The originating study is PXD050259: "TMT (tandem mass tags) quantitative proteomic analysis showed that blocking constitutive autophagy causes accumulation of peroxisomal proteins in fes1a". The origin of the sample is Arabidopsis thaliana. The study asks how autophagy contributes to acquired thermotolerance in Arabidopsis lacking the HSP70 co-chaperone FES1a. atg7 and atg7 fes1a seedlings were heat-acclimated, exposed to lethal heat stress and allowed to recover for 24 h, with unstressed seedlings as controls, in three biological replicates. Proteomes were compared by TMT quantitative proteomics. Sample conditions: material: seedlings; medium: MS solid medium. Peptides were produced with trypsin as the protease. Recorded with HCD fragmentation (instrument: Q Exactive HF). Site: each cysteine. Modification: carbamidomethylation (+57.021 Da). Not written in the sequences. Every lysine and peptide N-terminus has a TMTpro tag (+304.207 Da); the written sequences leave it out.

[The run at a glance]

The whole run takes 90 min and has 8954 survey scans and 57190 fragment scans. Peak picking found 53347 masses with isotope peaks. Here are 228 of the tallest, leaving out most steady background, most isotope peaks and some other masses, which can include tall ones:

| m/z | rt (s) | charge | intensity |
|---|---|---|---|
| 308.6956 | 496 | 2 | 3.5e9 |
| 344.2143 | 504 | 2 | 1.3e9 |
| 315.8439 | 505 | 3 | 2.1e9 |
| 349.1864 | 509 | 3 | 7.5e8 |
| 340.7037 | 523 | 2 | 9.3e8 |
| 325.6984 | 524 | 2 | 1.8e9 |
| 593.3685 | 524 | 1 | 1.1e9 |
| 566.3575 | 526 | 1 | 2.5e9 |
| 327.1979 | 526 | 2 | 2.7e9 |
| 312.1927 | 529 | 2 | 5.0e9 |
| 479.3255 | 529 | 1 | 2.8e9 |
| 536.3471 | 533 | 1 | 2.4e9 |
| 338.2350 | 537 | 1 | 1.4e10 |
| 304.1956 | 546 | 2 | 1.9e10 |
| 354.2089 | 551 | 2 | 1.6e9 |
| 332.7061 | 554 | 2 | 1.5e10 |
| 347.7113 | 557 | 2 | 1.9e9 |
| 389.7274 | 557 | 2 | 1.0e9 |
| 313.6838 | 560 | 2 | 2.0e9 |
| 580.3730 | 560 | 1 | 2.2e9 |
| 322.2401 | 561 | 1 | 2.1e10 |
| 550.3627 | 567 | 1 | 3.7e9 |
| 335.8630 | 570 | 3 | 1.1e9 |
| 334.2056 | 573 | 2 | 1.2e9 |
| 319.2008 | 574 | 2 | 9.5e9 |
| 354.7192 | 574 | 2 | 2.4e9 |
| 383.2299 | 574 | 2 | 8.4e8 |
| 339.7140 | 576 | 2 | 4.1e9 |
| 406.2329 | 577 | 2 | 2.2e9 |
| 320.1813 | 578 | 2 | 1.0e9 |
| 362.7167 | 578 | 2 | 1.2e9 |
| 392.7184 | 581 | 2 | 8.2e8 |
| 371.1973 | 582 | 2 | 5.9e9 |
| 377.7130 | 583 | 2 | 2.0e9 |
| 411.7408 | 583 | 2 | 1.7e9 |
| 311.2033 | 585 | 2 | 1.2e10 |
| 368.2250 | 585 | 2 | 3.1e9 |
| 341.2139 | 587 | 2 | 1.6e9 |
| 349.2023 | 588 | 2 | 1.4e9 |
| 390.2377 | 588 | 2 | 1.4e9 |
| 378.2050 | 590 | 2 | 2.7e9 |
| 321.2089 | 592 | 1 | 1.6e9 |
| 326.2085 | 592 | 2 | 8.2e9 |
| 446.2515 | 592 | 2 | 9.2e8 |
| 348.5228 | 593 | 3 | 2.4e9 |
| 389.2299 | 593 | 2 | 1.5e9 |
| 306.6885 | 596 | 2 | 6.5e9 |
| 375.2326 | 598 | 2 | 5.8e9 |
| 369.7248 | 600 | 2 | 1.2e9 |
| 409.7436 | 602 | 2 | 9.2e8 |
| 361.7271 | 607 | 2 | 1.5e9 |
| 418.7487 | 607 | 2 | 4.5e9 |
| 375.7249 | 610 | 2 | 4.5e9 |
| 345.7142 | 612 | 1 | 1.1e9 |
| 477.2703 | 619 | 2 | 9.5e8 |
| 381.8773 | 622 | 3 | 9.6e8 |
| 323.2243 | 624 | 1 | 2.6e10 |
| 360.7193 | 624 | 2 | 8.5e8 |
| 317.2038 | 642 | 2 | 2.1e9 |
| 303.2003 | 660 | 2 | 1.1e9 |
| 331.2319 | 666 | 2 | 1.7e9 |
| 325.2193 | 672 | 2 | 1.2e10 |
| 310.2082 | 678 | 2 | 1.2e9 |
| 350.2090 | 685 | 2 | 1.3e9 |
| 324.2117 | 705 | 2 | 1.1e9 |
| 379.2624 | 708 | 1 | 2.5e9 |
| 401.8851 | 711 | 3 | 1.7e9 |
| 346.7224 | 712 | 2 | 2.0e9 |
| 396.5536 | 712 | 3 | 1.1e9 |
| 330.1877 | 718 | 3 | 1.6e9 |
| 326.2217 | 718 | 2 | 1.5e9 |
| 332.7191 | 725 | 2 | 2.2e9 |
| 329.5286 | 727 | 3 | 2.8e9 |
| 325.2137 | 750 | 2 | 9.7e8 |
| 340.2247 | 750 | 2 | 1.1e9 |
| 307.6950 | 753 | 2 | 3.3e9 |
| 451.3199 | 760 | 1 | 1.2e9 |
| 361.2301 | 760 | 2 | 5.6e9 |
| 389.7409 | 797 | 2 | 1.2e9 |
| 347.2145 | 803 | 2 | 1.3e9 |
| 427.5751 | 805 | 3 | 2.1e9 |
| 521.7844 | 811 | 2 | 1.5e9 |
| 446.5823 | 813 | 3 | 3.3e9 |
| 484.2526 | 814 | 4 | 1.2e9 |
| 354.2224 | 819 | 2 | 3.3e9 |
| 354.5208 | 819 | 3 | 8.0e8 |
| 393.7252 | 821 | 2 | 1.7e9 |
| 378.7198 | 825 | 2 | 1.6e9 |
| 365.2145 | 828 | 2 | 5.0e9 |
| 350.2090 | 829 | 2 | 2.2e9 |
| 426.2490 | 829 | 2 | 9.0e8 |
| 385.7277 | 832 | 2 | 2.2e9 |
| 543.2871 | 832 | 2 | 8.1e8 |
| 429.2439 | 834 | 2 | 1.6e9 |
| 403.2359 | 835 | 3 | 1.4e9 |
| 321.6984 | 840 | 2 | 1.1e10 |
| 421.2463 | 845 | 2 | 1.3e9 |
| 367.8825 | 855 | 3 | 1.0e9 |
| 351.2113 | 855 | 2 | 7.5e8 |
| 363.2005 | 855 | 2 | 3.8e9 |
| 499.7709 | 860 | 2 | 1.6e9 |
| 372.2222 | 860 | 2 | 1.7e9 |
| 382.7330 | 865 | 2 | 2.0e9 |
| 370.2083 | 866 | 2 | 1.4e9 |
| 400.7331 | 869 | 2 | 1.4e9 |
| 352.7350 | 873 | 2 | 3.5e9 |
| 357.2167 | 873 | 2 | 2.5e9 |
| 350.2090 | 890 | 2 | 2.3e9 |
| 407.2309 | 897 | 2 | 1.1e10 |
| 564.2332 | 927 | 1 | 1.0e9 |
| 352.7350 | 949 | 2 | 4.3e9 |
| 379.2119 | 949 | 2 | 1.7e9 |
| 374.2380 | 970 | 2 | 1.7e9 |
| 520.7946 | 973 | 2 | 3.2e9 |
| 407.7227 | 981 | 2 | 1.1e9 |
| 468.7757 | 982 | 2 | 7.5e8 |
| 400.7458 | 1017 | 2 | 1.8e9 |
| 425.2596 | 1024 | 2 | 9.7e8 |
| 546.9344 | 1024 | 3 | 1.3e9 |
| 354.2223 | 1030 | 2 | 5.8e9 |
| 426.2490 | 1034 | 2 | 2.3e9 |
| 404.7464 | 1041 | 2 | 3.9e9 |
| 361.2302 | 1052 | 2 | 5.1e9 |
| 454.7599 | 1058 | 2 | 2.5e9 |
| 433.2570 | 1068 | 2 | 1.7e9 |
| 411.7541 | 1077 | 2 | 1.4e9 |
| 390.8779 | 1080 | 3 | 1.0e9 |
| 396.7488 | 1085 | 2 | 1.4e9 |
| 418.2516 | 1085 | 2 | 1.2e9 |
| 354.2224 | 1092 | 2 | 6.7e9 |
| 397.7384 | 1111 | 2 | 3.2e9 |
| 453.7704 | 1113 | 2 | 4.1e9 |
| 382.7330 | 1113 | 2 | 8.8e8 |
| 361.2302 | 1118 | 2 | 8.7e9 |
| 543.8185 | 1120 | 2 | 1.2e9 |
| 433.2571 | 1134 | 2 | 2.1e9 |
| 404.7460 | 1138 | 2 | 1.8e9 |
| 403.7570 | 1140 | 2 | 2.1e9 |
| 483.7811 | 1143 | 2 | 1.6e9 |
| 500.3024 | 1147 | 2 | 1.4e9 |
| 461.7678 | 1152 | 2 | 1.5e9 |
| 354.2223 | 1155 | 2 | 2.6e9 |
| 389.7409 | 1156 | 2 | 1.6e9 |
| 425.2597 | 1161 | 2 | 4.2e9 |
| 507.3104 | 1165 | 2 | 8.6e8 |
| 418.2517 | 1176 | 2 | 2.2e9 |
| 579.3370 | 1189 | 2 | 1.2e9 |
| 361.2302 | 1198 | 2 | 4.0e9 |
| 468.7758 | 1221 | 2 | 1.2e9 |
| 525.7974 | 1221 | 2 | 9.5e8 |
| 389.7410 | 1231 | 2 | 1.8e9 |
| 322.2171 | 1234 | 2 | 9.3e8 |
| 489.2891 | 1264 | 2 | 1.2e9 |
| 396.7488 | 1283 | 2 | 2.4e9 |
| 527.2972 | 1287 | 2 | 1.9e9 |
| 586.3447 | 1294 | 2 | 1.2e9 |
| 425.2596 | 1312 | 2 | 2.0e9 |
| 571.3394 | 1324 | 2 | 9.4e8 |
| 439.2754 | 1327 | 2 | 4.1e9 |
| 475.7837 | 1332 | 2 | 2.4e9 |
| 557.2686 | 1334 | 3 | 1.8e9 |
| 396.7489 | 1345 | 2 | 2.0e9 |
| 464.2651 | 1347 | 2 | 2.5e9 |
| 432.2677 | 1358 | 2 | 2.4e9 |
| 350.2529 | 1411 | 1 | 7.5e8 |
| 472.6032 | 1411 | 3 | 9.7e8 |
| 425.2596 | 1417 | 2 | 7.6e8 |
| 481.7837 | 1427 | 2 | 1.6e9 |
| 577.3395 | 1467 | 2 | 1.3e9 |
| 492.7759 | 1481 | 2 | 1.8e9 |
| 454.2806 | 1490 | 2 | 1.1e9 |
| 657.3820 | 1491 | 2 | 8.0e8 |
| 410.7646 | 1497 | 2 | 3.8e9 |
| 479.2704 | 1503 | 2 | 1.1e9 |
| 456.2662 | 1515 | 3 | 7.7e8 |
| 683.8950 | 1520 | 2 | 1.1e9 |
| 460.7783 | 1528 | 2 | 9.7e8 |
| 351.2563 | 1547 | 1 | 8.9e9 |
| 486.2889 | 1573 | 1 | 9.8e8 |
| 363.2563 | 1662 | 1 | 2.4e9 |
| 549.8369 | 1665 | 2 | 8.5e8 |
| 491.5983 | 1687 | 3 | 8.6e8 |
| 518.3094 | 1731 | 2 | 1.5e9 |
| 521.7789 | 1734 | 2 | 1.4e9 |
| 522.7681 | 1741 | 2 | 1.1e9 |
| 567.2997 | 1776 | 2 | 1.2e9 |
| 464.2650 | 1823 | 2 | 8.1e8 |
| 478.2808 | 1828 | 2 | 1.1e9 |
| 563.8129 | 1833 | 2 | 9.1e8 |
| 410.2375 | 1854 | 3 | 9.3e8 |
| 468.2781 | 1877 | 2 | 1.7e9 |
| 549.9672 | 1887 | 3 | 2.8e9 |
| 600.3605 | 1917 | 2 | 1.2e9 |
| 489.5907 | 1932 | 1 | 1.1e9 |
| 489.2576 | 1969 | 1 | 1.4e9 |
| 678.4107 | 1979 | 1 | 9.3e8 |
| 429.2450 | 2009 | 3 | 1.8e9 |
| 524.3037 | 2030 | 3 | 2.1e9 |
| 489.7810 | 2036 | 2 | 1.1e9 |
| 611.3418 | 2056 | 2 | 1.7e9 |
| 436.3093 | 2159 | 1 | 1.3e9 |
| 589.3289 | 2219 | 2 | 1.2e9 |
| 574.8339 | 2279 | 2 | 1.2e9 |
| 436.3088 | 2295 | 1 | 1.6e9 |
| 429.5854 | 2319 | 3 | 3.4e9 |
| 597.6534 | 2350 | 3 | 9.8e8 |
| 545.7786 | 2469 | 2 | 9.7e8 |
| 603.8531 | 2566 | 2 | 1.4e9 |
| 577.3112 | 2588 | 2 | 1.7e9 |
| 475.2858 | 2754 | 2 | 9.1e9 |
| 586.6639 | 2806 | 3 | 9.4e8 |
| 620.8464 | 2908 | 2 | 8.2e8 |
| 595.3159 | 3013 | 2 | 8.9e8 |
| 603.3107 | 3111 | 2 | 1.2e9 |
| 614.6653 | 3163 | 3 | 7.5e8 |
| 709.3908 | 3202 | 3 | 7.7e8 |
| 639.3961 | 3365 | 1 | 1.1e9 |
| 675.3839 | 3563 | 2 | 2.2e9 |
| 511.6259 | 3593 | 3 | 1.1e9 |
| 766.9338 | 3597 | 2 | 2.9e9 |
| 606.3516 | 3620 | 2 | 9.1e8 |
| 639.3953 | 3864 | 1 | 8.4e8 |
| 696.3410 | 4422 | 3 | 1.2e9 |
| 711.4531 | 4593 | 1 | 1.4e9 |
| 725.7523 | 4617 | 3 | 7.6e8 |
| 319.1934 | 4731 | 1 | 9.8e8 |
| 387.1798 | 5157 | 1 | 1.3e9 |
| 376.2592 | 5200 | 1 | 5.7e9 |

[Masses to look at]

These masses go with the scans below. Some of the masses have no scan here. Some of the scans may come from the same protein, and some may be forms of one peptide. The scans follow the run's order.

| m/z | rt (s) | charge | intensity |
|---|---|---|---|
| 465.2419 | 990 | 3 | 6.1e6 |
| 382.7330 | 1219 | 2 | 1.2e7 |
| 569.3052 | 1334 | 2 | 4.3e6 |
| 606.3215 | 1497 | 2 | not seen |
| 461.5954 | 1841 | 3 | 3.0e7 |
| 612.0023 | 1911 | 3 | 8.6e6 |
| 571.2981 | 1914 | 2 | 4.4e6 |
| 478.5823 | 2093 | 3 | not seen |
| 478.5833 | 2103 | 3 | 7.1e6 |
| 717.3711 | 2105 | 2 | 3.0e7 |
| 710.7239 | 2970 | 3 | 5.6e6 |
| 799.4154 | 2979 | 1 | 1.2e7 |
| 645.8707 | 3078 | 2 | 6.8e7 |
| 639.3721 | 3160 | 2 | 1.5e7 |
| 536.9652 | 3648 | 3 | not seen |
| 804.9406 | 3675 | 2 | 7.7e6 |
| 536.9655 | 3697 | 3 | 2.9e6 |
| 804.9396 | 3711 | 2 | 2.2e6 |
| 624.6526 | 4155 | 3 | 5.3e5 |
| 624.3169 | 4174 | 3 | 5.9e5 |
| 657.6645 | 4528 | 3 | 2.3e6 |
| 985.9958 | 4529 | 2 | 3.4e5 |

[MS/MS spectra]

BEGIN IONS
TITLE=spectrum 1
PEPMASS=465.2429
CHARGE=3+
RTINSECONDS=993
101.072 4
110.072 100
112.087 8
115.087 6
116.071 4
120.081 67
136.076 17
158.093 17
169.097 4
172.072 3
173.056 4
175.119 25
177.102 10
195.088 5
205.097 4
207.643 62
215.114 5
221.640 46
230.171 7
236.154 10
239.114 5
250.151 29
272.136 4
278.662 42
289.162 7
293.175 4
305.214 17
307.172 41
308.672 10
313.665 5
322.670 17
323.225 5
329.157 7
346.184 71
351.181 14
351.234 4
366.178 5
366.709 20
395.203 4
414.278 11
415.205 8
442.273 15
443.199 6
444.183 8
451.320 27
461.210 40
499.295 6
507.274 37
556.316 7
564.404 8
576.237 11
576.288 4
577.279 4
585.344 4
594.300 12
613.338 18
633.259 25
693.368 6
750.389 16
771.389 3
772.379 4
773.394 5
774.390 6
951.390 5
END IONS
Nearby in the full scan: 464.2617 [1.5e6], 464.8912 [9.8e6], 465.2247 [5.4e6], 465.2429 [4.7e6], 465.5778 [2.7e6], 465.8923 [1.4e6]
Fragment matches:
110.072  imm. H
507.274  b2
175.119  y1
322.670  b3^2
305.214  whole tag
136.076  imm. Y
158.093  y1-NH3
750.389  y7
351.181  b4^2
594.300  y5
112.087  imm. R-NH3
693.368  y6
313.665  b3-H2O^2
395.203  y3
577.279  y5-NH3
101.072  imm. Q
Peptide candidates: {"SDHGVQAGYR": "99%"}

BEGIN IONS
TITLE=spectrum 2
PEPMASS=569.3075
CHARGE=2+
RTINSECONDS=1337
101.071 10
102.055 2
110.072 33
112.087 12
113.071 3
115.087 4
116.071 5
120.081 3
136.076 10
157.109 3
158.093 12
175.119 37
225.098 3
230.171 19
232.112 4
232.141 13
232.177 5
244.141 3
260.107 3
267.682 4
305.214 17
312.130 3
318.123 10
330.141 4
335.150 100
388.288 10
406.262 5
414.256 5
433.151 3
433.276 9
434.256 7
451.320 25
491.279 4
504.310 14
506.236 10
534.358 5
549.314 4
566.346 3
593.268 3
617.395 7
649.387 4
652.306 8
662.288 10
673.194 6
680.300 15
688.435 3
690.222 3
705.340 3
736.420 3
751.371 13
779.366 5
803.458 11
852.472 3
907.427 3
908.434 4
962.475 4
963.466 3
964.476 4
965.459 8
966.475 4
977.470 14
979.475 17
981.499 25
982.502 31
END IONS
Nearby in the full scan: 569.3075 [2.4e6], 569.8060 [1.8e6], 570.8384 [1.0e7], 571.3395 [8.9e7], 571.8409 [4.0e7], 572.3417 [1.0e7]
Fragment matches:
335.150  y2
175.119  y1
305.214  whole tag
504.310  b2
112.087  imm. R-NH3
158.093  y1-NH3
803.458  b5
318.123  y2-NH3
101.071  imm. Q
433.276  b1
617.395  b3
688.435  b4
157.109  y1-H2O
705.340  y6
433.151  y3-NH3
Peptide candidates: {"QAIADCR": "90%"}

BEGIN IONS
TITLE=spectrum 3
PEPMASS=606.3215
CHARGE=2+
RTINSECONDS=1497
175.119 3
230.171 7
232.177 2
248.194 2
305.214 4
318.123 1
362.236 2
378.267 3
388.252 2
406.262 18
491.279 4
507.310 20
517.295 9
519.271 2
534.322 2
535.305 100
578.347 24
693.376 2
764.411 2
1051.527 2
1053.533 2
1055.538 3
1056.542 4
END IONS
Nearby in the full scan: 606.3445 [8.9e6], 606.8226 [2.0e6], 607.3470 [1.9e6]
Fragment matches:
305.214  whole tag
175.119  y1
519.271  y4
764.411  b5
693.376  b4
318.123  y2-NH3
Peptide candidates: {"STAEAICR": "85%"}

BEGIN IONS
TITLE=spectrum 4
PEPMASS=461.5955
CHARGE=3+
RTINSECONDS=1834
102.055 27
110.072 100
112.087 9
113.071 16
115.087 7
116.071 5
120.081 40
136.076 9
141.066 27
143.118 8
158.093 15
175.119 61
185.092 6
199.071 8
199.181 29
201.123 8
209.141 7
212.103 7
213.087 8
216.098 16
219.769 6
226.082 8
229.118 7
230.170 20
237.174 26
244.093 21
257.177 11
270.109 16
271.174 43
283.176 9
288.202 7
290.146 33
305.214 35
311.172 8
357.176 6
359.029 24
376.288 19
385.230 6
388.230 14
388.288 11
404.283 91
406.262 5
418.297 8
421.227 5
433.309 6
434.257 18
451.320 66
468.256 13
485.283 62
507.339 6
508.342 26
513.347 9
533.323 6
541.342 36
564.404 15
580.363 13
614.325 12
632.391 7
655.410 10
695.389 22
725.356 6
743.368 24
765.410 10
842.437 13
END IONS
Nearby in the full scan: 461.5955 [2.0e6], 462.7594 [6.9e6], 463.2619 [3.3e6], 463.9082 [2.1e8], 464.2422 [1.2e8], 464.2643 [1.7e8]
Fragment matches:
110.072  imm. H
404.283  b1
485.283  y5
175.119  y1
271.174  b2^2
541.342  b2
305.214  whole tag
102.055  imm. E
743.368  y7
376.288  a1
158.093  y1-NH3
388.230  y4
468.256  y5-NH3
842.437  y8
614.325  y6
112.087  imm. R-NH3
513.347  a2
201.123  int(VE-CO)
311.172  int(PGGV)
212.103  int(PGG)
229.118  int(VE)
385.230  b4^2
725.356  y7-H2O
Peptide candidates: {"VHVEEPGGVR": "99%"}

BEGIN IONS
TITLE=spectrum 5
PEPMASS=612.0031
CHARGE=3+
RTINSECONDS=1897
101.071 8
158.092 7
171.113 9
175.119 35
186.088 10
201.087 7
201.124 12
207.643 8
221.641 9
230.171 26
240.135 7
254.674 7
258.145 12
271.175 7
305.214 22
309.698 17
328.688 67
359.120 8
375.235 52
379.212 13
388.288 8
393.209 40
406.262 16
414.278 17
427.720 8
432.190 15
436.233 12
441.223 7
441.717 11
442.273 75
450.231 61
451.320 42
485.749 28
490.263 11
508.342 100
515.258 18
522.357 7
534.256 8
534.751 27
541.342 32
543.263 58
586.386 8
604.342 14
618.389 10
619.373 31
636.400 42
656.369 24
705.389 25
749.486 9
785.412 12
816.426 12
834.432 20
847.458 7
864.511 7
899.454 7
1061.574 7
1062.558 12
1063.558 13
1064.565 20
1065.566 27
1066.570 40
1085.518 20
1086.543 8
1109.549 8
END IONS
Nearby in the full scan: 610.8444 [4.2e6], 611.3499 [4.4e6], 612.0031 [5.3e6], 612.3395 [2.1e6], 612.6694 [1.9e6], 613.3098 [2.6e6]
Fragment matches:
508.342  y2
442.273  b1
328.688  b3^2
450.231  b5^2
543.263  b7^2
636.400  y3
451.320  y1
393.209  b4^2
541.342  b2
619.373  y3-NH3
485.749  b6^2
534.751  b7-NH3^2
656.369  b3
305.214  whole tag
1085.518  b7
414.278  a1
785.412  b4
441.717  b5-NH3^2
186.088  int(NA)
618.389  y3-H2O
221.641  b1^2
749.486  y4
101.071  imm. Q
534.256  b7-H2O^2
359.120  int(DEN)
271.175  b2^2
254.674  y2^2
158.092  int(NA-CO)
899.454  b5
441.223  b5-H2O^2
864.511  y5
Peptide candidates: {"HVDENADIQGK": "99%"}

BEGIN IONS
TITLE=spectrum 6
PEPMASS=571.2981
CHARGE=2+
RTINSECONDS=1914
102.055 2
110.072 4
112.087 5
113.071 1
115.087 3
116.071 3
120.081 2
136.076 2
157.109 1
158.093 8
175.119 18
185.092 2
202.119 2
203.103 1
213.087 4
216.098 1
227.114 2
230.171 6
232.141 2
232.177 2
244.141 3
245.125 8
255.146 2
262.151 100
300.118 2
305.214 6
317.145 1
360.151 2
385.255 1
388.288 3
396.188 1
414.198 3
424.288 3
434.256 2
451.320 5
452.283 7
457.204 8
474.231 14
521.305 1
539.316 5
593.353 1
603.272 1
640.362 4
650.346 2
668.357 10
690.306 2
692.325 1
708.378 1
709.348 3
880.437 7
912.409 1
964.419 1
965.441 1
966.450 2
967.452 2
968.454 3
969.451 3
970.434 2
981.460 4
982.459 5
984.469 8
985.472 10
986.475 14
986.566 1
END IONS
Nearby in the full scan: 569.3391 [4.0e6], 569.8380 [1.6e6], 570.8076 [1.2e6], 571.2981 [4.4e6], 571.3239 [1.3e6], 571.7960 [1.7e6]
Fragment matches:
262.151  y2
175.119  y1
474.231  y4
668.357  b3
457.204  y4-NH3
158.093  y1-NH3
245.125  y2-NH3
452.283  b1
880.437  b5
305.214  whole tag
539.316  b2
112.087  imm. R-NH3
213.087  int(PD)
640.362  a3
424.288  a1
244.141  y2-H2O
690.306  y6
300.118  int(PDS)
102.055  imm. E
120.081  imm. F
360.151  y3-NH3
185.092  int(PD-CO)
650.346  b3-H2O
157.109  y1-H2O
521.305  b2-H2O
603.272  y5
Peptide candidates: {"FSEPDSR": "90%"}

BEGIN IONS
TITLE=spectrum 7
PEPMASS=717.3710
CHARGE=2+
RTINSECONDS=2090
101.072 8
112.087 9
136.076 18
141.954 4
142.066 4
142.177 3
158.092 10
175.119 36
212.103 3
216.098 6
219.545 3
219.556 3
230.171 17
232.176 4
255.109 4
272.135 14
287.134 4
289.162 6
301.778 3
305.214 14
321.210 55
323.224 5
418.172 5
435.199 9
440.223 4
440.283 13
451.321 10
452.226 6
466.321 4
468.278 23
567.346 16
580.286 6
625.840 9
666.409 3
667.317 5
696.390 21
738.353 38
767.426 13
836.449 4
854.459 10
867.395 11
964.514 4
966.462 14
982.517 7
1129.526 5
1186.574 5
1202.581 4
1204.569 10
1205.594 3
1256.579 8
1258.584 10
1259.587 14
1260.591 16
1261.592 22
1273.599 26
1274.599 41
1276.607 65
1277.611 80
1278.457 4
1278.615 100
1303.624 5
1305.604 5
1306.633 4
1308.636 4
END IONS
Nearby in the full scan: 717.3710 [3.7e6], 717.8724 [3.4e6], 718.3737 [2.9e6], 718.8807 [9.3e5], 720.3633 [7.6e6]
Fragment matches:
738.353  y6
175.119  y1
468.278  b1
696.390  b3
136.076  imm. Y
567.346  b2
305.214  whole tag
966.462  y8
272.135  y2-NH3
767.426  b4
440.283  a1
867.395  y7
854.459  b5
158.092  y1-NH3
112.087  imm. R-NH3
435.199  y3-NH3
101.072  imm. Q
982.517  b6
580.286  y4
289.162  y2
452.226  y3
667.317  y5
964.514  b6-H2O
287.134  int(ASQ)
836.449  b5-H2O
Peptide candidates: {"YVEASQYNR": "99%"}

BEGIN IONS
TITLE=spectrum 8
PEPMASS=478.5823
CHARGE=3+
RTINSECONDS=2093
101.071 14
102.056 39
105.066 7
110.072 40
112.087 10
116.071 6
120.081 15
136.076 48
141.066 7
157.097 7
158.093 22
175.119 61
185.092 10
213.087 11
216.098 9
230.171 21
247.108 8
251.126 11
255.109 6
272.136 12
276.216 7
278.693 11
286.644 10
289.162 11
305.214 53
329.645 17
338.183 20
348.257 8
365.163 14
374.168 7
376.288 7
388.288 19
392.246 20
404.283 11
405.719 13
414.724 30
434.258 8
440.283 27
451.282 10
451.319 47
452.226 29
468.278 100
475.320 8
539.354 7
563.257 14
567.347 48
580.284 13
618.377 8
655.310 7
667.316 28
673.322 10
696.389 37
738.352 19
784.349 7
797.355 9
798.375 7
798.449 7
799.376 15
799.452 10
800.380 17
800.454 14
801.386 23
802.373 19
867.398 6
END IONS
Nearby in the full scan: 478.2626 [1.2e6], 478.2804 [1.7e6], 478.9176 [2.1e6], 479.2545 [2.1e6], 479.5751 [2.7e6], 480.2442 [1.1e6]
Same neutral mass as scan 7, at another charge and at about the same time. Recurring here: scan 7's b3, y1, y2, y3, y4, y5, y6 and y7.
Fragment matches:
468.278  b1
175.119  y1
305.214  whole tag
567.347  b2
136.076  imm. Y
102.056  imm. E
696.389  b3
452.226  y3
667.316  y5
440.283  a1
158.093  y1-NH3
738.352  y6
563.257  y4-NH3
101.071  imm. Q
580.284  y4
272.136  y2-NH3
289.162  y2
112.087  imm. R-NH3
216.098  int(SQ)
539.354  a2
867.398  y7
Peptide candidates: {"YVEASQYNR": "99%"}

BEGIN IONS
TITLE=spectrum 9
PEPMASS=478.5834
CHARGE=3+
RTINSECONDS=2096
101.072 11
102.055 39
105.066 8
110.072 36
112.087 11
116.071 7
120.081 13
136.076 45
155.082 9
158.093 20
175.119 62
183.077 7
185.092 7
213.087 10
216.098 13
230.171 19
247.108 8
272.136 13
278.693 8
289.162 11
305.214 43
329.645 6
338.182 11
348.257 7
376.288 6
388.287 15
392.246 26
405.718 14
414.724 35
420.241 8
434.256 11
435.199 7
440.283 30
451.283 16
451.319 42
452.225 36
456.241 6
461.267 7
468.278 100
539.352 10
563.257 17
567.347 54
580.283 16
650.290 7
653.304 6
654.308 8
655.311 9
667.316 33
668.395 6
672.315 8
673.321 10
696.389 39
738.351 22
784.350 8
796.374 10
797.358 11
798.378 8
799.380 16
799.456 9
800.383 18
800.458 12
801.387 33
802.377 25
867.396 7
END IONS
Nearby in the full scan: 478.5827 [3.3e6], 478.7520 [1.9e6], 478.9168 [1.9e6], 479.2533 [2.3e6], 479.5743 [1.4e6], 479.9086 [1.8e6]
The same neutral mass as scan 7, at another charge and at about the same time. The peaks in common include scan 7's b3, y1, y2, y3, y4, y5, y6 and y7.
Fragment matches:
468.278  b1
175.119  y1
567.347  b2
136.076  imm. Y
305.214  whole tag
102.055  imm. E
696.389  b3
452.225  y3
667.316  y5
440.283  a1
738.351  y6
158.093  y1-NH3
563.257  y4-NH3
580.283  y4
272.136  y2-NH3
216.098  int(SQ)
101.072  imm. Q
289.162  y2
112.087  imm. R-NH3
539.352  a2
650.290  y5-NH3
435.199  y3-NH3
867.396  y7
668.395  a3
Peptide candidates: {"YVEASQYNR": "99%"}

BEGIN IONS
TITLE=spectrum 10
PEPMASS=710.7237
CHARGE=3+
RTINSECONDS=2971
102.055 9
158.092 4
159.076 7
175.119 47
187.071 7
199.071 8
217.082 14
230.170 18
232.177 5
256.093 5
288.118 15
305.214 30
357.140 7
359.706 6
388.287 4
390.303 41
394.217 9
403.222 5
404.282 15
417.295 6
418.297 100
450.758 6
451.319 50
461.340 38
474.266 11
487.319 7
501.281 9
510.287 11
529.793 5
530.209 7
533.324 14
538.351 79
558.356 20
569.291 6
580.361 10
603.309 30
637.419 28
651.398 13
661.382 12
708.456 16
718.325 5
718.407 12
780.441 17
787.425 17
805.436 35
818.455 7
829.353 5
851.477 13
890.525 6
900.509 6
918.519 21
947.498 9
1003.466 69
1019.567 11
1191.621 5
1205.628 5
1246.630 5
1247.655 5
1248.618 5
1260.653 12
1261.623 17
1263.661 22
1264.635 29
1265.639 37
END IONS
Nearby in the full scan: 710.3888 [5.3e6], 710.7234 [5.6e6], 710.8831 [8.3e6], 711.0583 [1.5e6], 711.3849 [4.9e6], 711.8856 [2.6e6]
Fragment matches:
538.351  y2
451.319  y1
805.436  b5
305.214  whole tag
637.419  y3
918.519  b6
787.425  b5-H2O
708.456  y4
404.282  b1
288.118  int(TGE)
533.324  b2
718.407  b4
661.382  b3
1019.567  b7
102.055  imm. E
900.509  b6-H2O
890.525  a6
1205.628  b9
Peptide candidates: {"VEQGSLTGESEAVSK picked at isotope +1": "99%"}

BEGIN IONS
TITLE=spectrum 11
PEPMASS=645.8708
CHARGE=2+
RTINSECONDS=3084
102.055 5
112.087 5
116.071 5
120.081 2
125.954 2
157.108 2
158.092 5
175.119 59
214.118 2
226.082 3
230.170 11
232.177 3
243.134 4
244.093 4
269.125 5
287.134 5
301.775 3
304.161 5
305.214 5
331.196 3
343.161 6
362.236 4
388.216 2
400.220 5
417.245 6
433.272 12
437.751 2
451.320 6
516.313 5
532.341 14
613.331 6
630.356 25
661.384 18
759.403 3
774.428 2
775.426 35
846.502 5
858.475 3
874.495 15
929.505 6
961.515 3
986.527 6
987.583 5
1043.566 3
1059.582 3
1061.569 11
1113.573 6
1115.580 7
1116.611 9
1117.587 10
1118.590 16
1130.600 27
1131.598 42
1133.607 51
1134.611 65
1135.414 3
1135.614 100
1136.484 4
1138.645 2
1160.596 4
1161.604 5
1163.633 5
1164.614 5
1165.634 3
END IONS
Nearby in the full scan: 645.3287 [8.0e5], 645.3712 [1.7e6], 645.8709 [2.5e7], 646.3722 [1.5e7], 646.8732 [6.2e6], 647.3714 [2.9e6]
Fragment matches:
175.119  y1
775.426  b5
630.356  y5
661.384  b4
874.495  b6
532.341  b3
433.272  b2
1116.611  b8
343.161  int(VEN)
613.331  y5-NH3
417.245  y3
929.505  y8
287.134  y2-NH3
304.161  y2
846.502  a6
158.092  y1-NH3
102.055  imm. E
112.087  imm. R-NH3
305.214  whole tag
400.220  y3-NH3
516.313  y4
987.583  b7
362.236  b1
759.403  y6
858.475  y7
157.108  y1-H2O
Peptide candidates: {"GAVENVLER": "99%"}

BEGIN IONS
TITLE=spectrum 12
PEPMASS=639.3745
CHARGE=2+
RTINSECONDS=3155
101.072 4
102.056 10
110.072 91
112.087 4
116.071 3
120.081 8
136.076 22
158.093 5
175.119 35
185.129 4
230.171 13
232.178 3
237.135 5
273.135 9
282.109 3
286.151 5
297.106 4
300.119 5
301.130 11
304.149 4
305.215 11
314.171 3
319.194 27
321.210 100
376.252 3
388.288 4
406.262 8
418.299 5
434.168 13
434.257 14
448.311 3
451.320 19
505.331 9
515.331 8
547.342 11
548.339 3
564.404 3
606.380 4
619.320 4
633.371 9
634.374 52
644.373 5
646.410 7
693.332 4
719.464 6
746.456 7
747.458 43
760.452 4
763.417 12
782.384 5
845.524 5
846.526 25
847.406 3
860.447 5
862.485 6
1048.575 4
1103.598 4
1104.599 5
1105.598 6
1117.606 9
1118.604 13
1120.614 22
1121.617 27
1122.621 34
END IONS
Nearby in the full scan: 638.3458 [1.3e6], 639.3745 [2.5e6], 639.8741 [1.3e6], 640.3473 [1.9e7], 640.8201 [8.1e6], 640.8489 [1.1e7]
Fragment matches:
634.374  b3
175.119  y1
763.417  b4
305.215  whole tag
102.056  imm. E
505.331  b2
515.331  y4
862.485  b5
644.373  y5
158.093  y1-NH3
418.299  b1
860.447  y7
286.151  y2-NH3
606.380  a3
112.087  imm. R-NH3
101.072  imm. Q
Peptide candidates: {"LSEEVLQR": "85%"}

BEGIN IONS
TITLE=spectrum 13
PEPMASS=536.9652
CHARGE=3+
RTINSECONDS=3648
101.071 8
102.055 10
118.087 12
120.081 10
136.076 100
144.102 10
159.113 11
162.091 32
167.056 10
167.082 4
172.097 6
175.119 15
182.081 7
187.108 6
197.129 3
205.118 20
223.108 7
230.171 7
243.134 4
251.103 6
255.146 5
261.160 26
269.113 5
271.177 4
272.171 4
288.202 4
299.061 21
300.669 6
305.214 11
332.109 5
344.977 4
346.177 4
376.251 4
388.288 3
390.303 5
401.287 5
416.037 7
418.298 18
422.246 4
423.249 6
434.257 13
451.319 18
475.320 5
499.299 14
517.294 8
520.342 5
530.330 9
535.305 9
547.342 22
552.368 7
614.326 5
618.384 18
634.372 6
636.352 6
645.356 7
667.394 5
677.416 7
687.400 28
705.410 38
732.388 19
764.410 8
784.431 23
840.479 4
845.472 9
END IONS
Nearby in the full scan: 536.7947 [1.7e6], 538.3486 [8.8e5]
Fragment matches:
732.388  y6
175.119  y1
434.257  b1
305.214  whole tag
102.055  imm. E
530.330  y4
845.472  y7
535.305  b2
517.294  b2-H2O
101.071  imm. Q
764.410  b4
645.356  y5
636.352  b3
401.287  y3
271.177  y2-NH3
288.202  y2
Peptide candidates: {"ETTQLSDEILR": "99%"}

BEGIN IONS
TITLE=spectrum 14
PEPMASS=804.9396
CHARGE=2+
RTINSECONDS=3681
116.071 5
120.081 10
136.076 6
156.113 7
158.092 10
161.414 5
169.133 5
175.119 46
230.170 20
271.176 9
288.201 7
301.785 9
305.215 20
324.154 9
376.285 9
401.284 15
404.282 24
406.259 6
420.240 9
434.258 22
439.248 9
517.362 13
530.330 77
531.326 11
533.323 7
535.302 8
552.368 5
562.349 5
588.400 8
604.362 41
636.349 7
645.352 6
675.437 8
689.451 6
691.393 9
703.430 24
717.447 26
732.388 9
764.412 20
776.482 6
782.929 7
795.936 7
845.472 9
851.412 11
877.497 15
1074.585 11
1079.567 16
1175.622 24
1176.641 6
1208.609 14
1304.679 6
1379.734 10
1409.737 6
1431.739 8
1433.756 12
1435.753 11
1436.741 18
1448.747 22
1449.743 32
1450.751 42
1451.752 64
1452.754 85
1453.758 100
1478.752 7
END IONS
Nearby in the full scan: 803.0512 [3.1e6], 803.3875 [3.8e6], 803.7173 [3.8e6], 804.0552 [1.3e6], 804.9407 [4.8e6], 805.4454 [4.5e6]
The same neutral mass as scan 13, in a different charge state. The peaks in common include scan 13's b4, y1, y2, y3, y4, y5, y6 and y7.
Fragment matches:
530.330  y4
175.119  y1
1175.622  y10
434.258  b1
305.215  whole tag
764.412  b4
1079.567  b7
401.284  y3
877.497  b5
1208.609  b8
1074.585  y9
158.092  y1-NH3
271.176  y2-NH3
845.472  y7
732.388  y6
535.302  b2
795.936  p-H2O^2
288.201  y2
636.349  b3
645.352  y5
406.259  a1
1304.679  b9-NH3
Peptide candidates: {"ETTQLSDEILR": "99%"}

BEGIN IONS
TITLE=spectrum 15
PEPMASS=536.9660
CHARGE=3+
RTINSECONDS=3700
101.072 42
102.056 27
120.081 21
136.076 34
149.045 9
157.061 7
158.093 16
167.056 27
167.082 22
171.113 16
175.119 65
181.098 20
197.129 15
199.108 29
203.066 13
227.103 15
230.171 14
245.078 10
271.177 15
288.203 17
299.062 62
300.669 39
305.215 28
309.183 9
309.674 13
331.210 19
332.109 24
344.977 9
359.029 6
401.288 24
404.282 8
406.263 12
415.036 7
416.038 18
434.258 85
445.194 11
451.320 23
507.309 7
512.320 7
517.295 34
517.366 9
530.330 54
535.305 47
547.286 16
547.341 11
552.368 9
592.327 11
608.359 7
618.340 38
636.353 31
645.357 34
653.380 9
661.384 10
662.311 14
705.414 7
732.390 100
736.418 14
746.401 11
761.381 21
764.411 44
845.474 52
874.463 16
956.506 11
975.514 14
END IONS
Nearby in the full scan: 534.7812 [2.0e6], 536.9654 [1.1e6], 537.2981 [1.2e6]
Same precursor as scan 13. Shared peaks include scan 13's b4, y1, y2, y3, y4, y5, y6 and y7.
Fragment matches:
732.390  y6
434.258  b1
175.119  y1
530.330  y4
845.474  y7
535.305  b2
764.411  b4
101.072  imm. Q
618.340  b3-H2O
517.295  b2-H2O
645.357  y5
636.353  b3
305.215  whole tag
102.056  imm. E
332.109  int(SDE)
401.288  y3
288.203  y2
158.093  y1-NH3
271.177  y2-NH3
736.418  a4
203.066  int(SD)
406.263  a1
956.506  y8-NH3
746.401  b4-H2O
445.194  int(LSDE)
245.078  int(DE)
507.309  a2
512.320  y4-H2O
608.359  a3
Peptide candidates: {"ETTQLSDEILR": "99%"}

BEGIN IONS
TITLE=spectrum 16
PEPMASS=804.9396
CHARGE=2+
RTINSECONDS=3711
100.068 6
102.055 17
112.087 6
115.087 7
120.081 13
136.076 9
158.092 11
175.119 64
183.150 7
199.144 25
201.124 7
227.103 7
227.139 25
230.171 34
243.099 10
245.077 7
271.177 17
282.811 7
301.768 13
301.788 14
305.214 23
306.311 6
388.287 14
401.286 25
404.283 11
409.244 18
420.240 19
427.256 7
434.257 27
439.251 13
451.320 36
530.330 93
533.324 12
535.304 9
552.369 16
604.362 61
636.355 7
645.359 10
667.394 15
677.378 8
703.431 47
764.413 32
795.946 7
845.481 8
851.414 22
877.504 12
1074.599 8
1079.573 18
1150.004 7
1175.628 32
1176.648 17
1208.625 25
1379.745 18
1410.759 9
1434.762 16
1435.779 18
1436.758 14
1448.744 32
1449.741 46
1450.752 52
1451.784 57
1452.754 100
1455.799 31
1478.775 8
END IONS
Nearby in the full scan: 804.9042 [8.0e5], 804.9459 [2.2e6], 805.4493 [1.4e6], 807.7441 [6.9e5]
The same precursor as scan 14. Recurring here: scan 14's b7, y1, y3, y4, y5, y7, y9 and y10.
Fragment matches:
530.330  y4
175.119  y1
764.413  b4
1175.628  y10
434.257  b1
401.286  y3
305.214  whole tag
1079.573  b7
271.177  y2-NH3
102.055  imm. E
1434.762  b10
877.504  b5
158.092  y1-NH3
645.359  y5
535.304  b2
845.481  y7
1074.599  y9
636.355  b3
795.946  p-H2O^2
112.087  imm. R-NH3
Peptide candidates: {"ETTQLSDEILR": "99%"}

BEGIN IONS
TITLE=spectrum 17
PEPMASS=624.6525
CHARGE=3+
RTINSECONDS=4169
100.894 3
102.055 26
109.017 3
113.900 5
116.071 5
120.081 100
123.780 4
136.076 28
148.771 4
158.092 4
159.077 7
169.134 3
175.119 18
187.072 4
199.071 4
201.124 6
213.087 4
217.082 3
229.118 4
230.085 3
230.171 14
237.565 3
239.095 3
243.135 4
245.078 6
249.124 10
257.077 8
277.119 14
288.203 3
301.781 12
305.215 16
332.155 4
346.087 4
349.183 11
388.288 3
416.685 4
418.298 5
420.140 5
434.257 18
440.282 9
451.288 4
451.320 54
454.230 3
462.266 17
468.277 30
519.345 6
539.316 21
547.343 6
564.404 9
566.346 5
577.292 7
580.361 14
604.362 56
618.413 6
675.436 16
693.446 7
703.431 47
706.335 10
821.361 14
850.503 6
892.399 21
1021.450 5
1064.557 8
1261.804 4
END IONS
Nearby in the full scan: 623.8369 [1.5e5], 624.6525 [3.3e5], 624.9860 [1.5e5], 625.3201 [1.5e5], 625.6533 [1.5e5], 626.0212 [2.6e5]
Fragment matches:
120.081  imm. F
604.362  b3
703.431  b4
102.055  imm. E
892.399  y8
175.119  y1
434.257  b1
462.266  y4
305.215  whole tag
675.436  a4
277.119  int(FE)
821.361  y7
349.183  y3
706.335  y6
249.124  int(FE-CO)
577.292  y5
159.077  int(AD-CO)
547.343  b2
201.124  int(IS)
245.078  int(DE)
519.345  a2
850.503  b5
1021.450  y9
229.118  int(DI)
332.155  y3-NH3
187.072  int(AD)
158.092  y1-NH3
217.082  int(DE-CO)
Peptide candidates: {"EIGVFEADEDISSR picked at isotope +1": "99%"}

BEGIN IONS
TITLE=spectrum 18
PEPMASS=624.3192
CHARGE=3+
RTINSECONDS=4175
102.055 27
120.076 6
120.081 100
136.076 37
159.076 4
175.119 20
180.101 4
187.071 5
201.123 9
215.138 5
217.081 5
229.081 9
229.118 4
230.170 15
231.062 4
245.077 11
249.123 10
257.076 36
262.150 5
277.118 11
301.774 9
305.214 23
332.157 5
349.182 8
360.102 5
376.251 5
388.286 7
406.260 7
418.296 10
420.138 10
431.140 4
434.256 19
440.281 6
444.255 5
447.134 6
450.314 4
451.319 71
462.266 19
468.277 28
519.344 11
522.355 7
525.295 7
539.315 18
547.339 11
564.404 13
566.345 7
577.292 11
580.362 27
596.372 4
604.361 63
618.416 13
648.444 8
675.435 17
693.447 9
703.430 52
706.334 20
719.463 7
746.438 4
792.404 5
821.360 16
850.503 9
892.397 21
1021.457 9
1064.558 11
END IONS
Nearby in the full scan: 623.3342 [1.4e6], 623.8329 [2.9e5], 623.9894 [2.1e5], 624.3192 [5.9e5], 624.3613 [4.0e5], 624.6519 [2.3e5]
Fragment matches:
120.081  imm. F
604.361  b3
703.430  b4
102.055  imm. E
305.214  whole tag
892.397  y8
175.119  y1
706.334  y6
434.256  b1
462.266  y4
675.435  a4
821.360  y7
577.292  y5
519.344  a2
245.077  int(DE)
547.339  b2
277.118  int(FE)
249.123  int(FE-CO)
850.503  b5
201.123  int(IS)
349.182  y3
406.260  a1
217.081  int(DE-CO)
444.255  y4-H2O
262.150  y2
360.102  int(DED)
332.157  y3-NH3
187.071  int(AD)
159.076  int(AD-CO)
431.140  int(ADED)
229.118  int(DI)
Peptide candidates: {"EIGVFEADEDISSR": "99%"}

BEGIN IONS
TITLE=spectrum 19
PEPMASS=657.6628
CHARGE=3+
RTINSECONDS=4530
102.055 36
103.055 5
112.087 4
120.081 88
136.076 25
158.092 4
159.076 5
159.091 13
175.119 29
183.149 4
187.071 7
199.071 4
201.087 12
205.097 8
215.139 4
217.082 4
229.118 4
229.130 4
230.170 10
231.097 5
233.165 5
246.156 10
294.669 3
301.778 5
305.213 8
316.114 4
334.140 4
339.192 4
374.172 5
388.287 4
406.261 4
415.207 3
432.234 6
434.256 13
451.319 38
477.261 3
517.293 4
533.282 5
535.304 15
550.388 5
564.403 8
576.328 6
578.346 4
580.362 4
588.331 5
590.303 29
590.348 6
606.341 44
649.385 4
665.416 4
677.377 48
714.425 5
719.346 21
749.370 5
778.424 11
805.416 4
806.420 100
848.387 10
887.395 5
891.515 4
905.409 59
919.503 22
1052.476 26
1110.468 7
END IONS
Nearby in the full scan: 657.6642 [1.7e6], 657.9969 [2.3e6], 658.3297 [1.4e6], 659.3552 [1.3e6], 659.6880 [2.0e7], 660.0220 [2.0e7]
Fragment matches:
806.420  b5
120.081  imm. F
905.409  y8
677.377  b4
606.341  b3
102.055  imm. E
590.303  y5
175.119  y1
1052.476  y9
919.503  b6
719.346  y6
535.304  b2
434.256  b1
159.091  imm. W
201.087  int(AE)
778.424  a5
848.387  y7
246.156  y2
305.213  whole tag
205.097  int(FG)
187.071  int(GE)
432.234  y3
887.395  y8-H2O
533.282  y4
159.076  int(GT)
588.331  b3-H2O
649.385  a4
229.130  y2-NH3
517.293  b2-H2O
406.261  a1
158.092  y1-NH3
316.114  int(GEE)
334.140  int(FGE)
112.087  imm. R-NH3
578.346  a3
415.207  y3-NH3
Peptide candidates: {"ETAAELFGEEGTWAR": "99%"}

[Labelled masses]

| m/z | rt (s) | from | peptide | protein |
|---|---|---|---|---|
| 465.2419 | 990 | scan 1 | SDHGVQAGYR | PB1 domain-containing protein (A0A654EQW2) |
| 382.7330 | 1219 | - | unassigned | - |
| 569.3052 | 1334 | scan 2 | QAIADCR | ECA4 (or a close relative) |
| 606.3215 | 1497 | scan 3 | STAEAICR | ECA4 (or a close relative) |
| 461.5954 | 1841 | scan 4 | VHVEEPGGVR | PB1 domain-containing protein (A0A654EQW2) |
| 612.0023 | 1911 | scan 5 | HVDENADIQGK | ECA4 (or a close relative) |
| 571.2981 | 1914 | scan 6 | FSEPDSR | EIF(ISO)4G1 |
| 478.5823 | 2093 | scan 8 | YVEASQYNR | EIF(ISO)4G1 |
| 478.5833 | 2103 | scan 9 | YVEASQYNR | EIF(ISO)4G1 |
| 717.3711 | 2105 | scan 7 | YVEASQYNR | EIF(ISO)4G1 |
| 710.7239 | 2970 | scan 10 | VEQGSLTGESEAVSK picked at isotope +1 | ECA4 (or a close relative) |
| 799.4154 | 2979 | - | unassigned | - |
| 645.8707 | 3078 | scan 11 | GAVENVLER | ECA4 (or a close relative) |
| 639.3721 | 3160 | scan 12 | LSEEVLQR | EIF(ISO)4G1 |
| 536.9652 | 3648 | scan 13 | ETTQLSDEILR | EIF(ISO)4G1 |
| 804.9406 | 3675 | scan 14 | ETTQLSDEILR | EIF(ISO)4G1 |
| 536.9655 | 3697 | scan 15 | ETTQLSDEILR | EIF(ISO)4G1 |
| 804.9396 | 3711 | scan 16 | ETTQLSDEILR | EIF(ISO)4G1 |
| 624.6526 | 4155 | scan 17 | EIGVFEADEDISSR picked at isotope +1 | ECA4 (or a close relative) |
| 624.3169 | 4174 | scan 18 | EIGVFEADEDISSR | ECA4 (or a close relative) |
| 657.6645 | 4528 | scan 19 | ETAAELFGEEGTWAR | EIF(ISO)4G1 |
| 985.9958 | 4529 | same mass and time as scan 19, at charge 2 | ETAAELFGEEGTWAR | EIF(ISO)4G1 |

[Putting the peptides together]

- Scans 1 and 4: 2 peptides of PB1 domain-containing protein (AN1_LOCUS7164, A0A654EQW2). These scans cover residues 308-317 and 387-396 of its 720 residues.
- Scans 2, 3, 5, 10, 11, 17 and 18: 6 peptides of Calcium-transporting ATPase 4, endoplasmic reticulum-type (ECA4, Q9XES1). These scans cover residues 199-213, 217-227, 535-543, 637-643 and 658-679 of its 1061 residues. Each could also come from a close relative.
- Scans 6, 7, 8, 9, 12, 13, 14, 15, 16 and 19: 5 peptides of Eukaryotic translation initiation factor isoform 4G-1 (EIF(ISO)4G1, Q93ZT6). These scans cover residues 82-92, 96-110, 127-133, 162-170 and 612-619 of its 780 residues.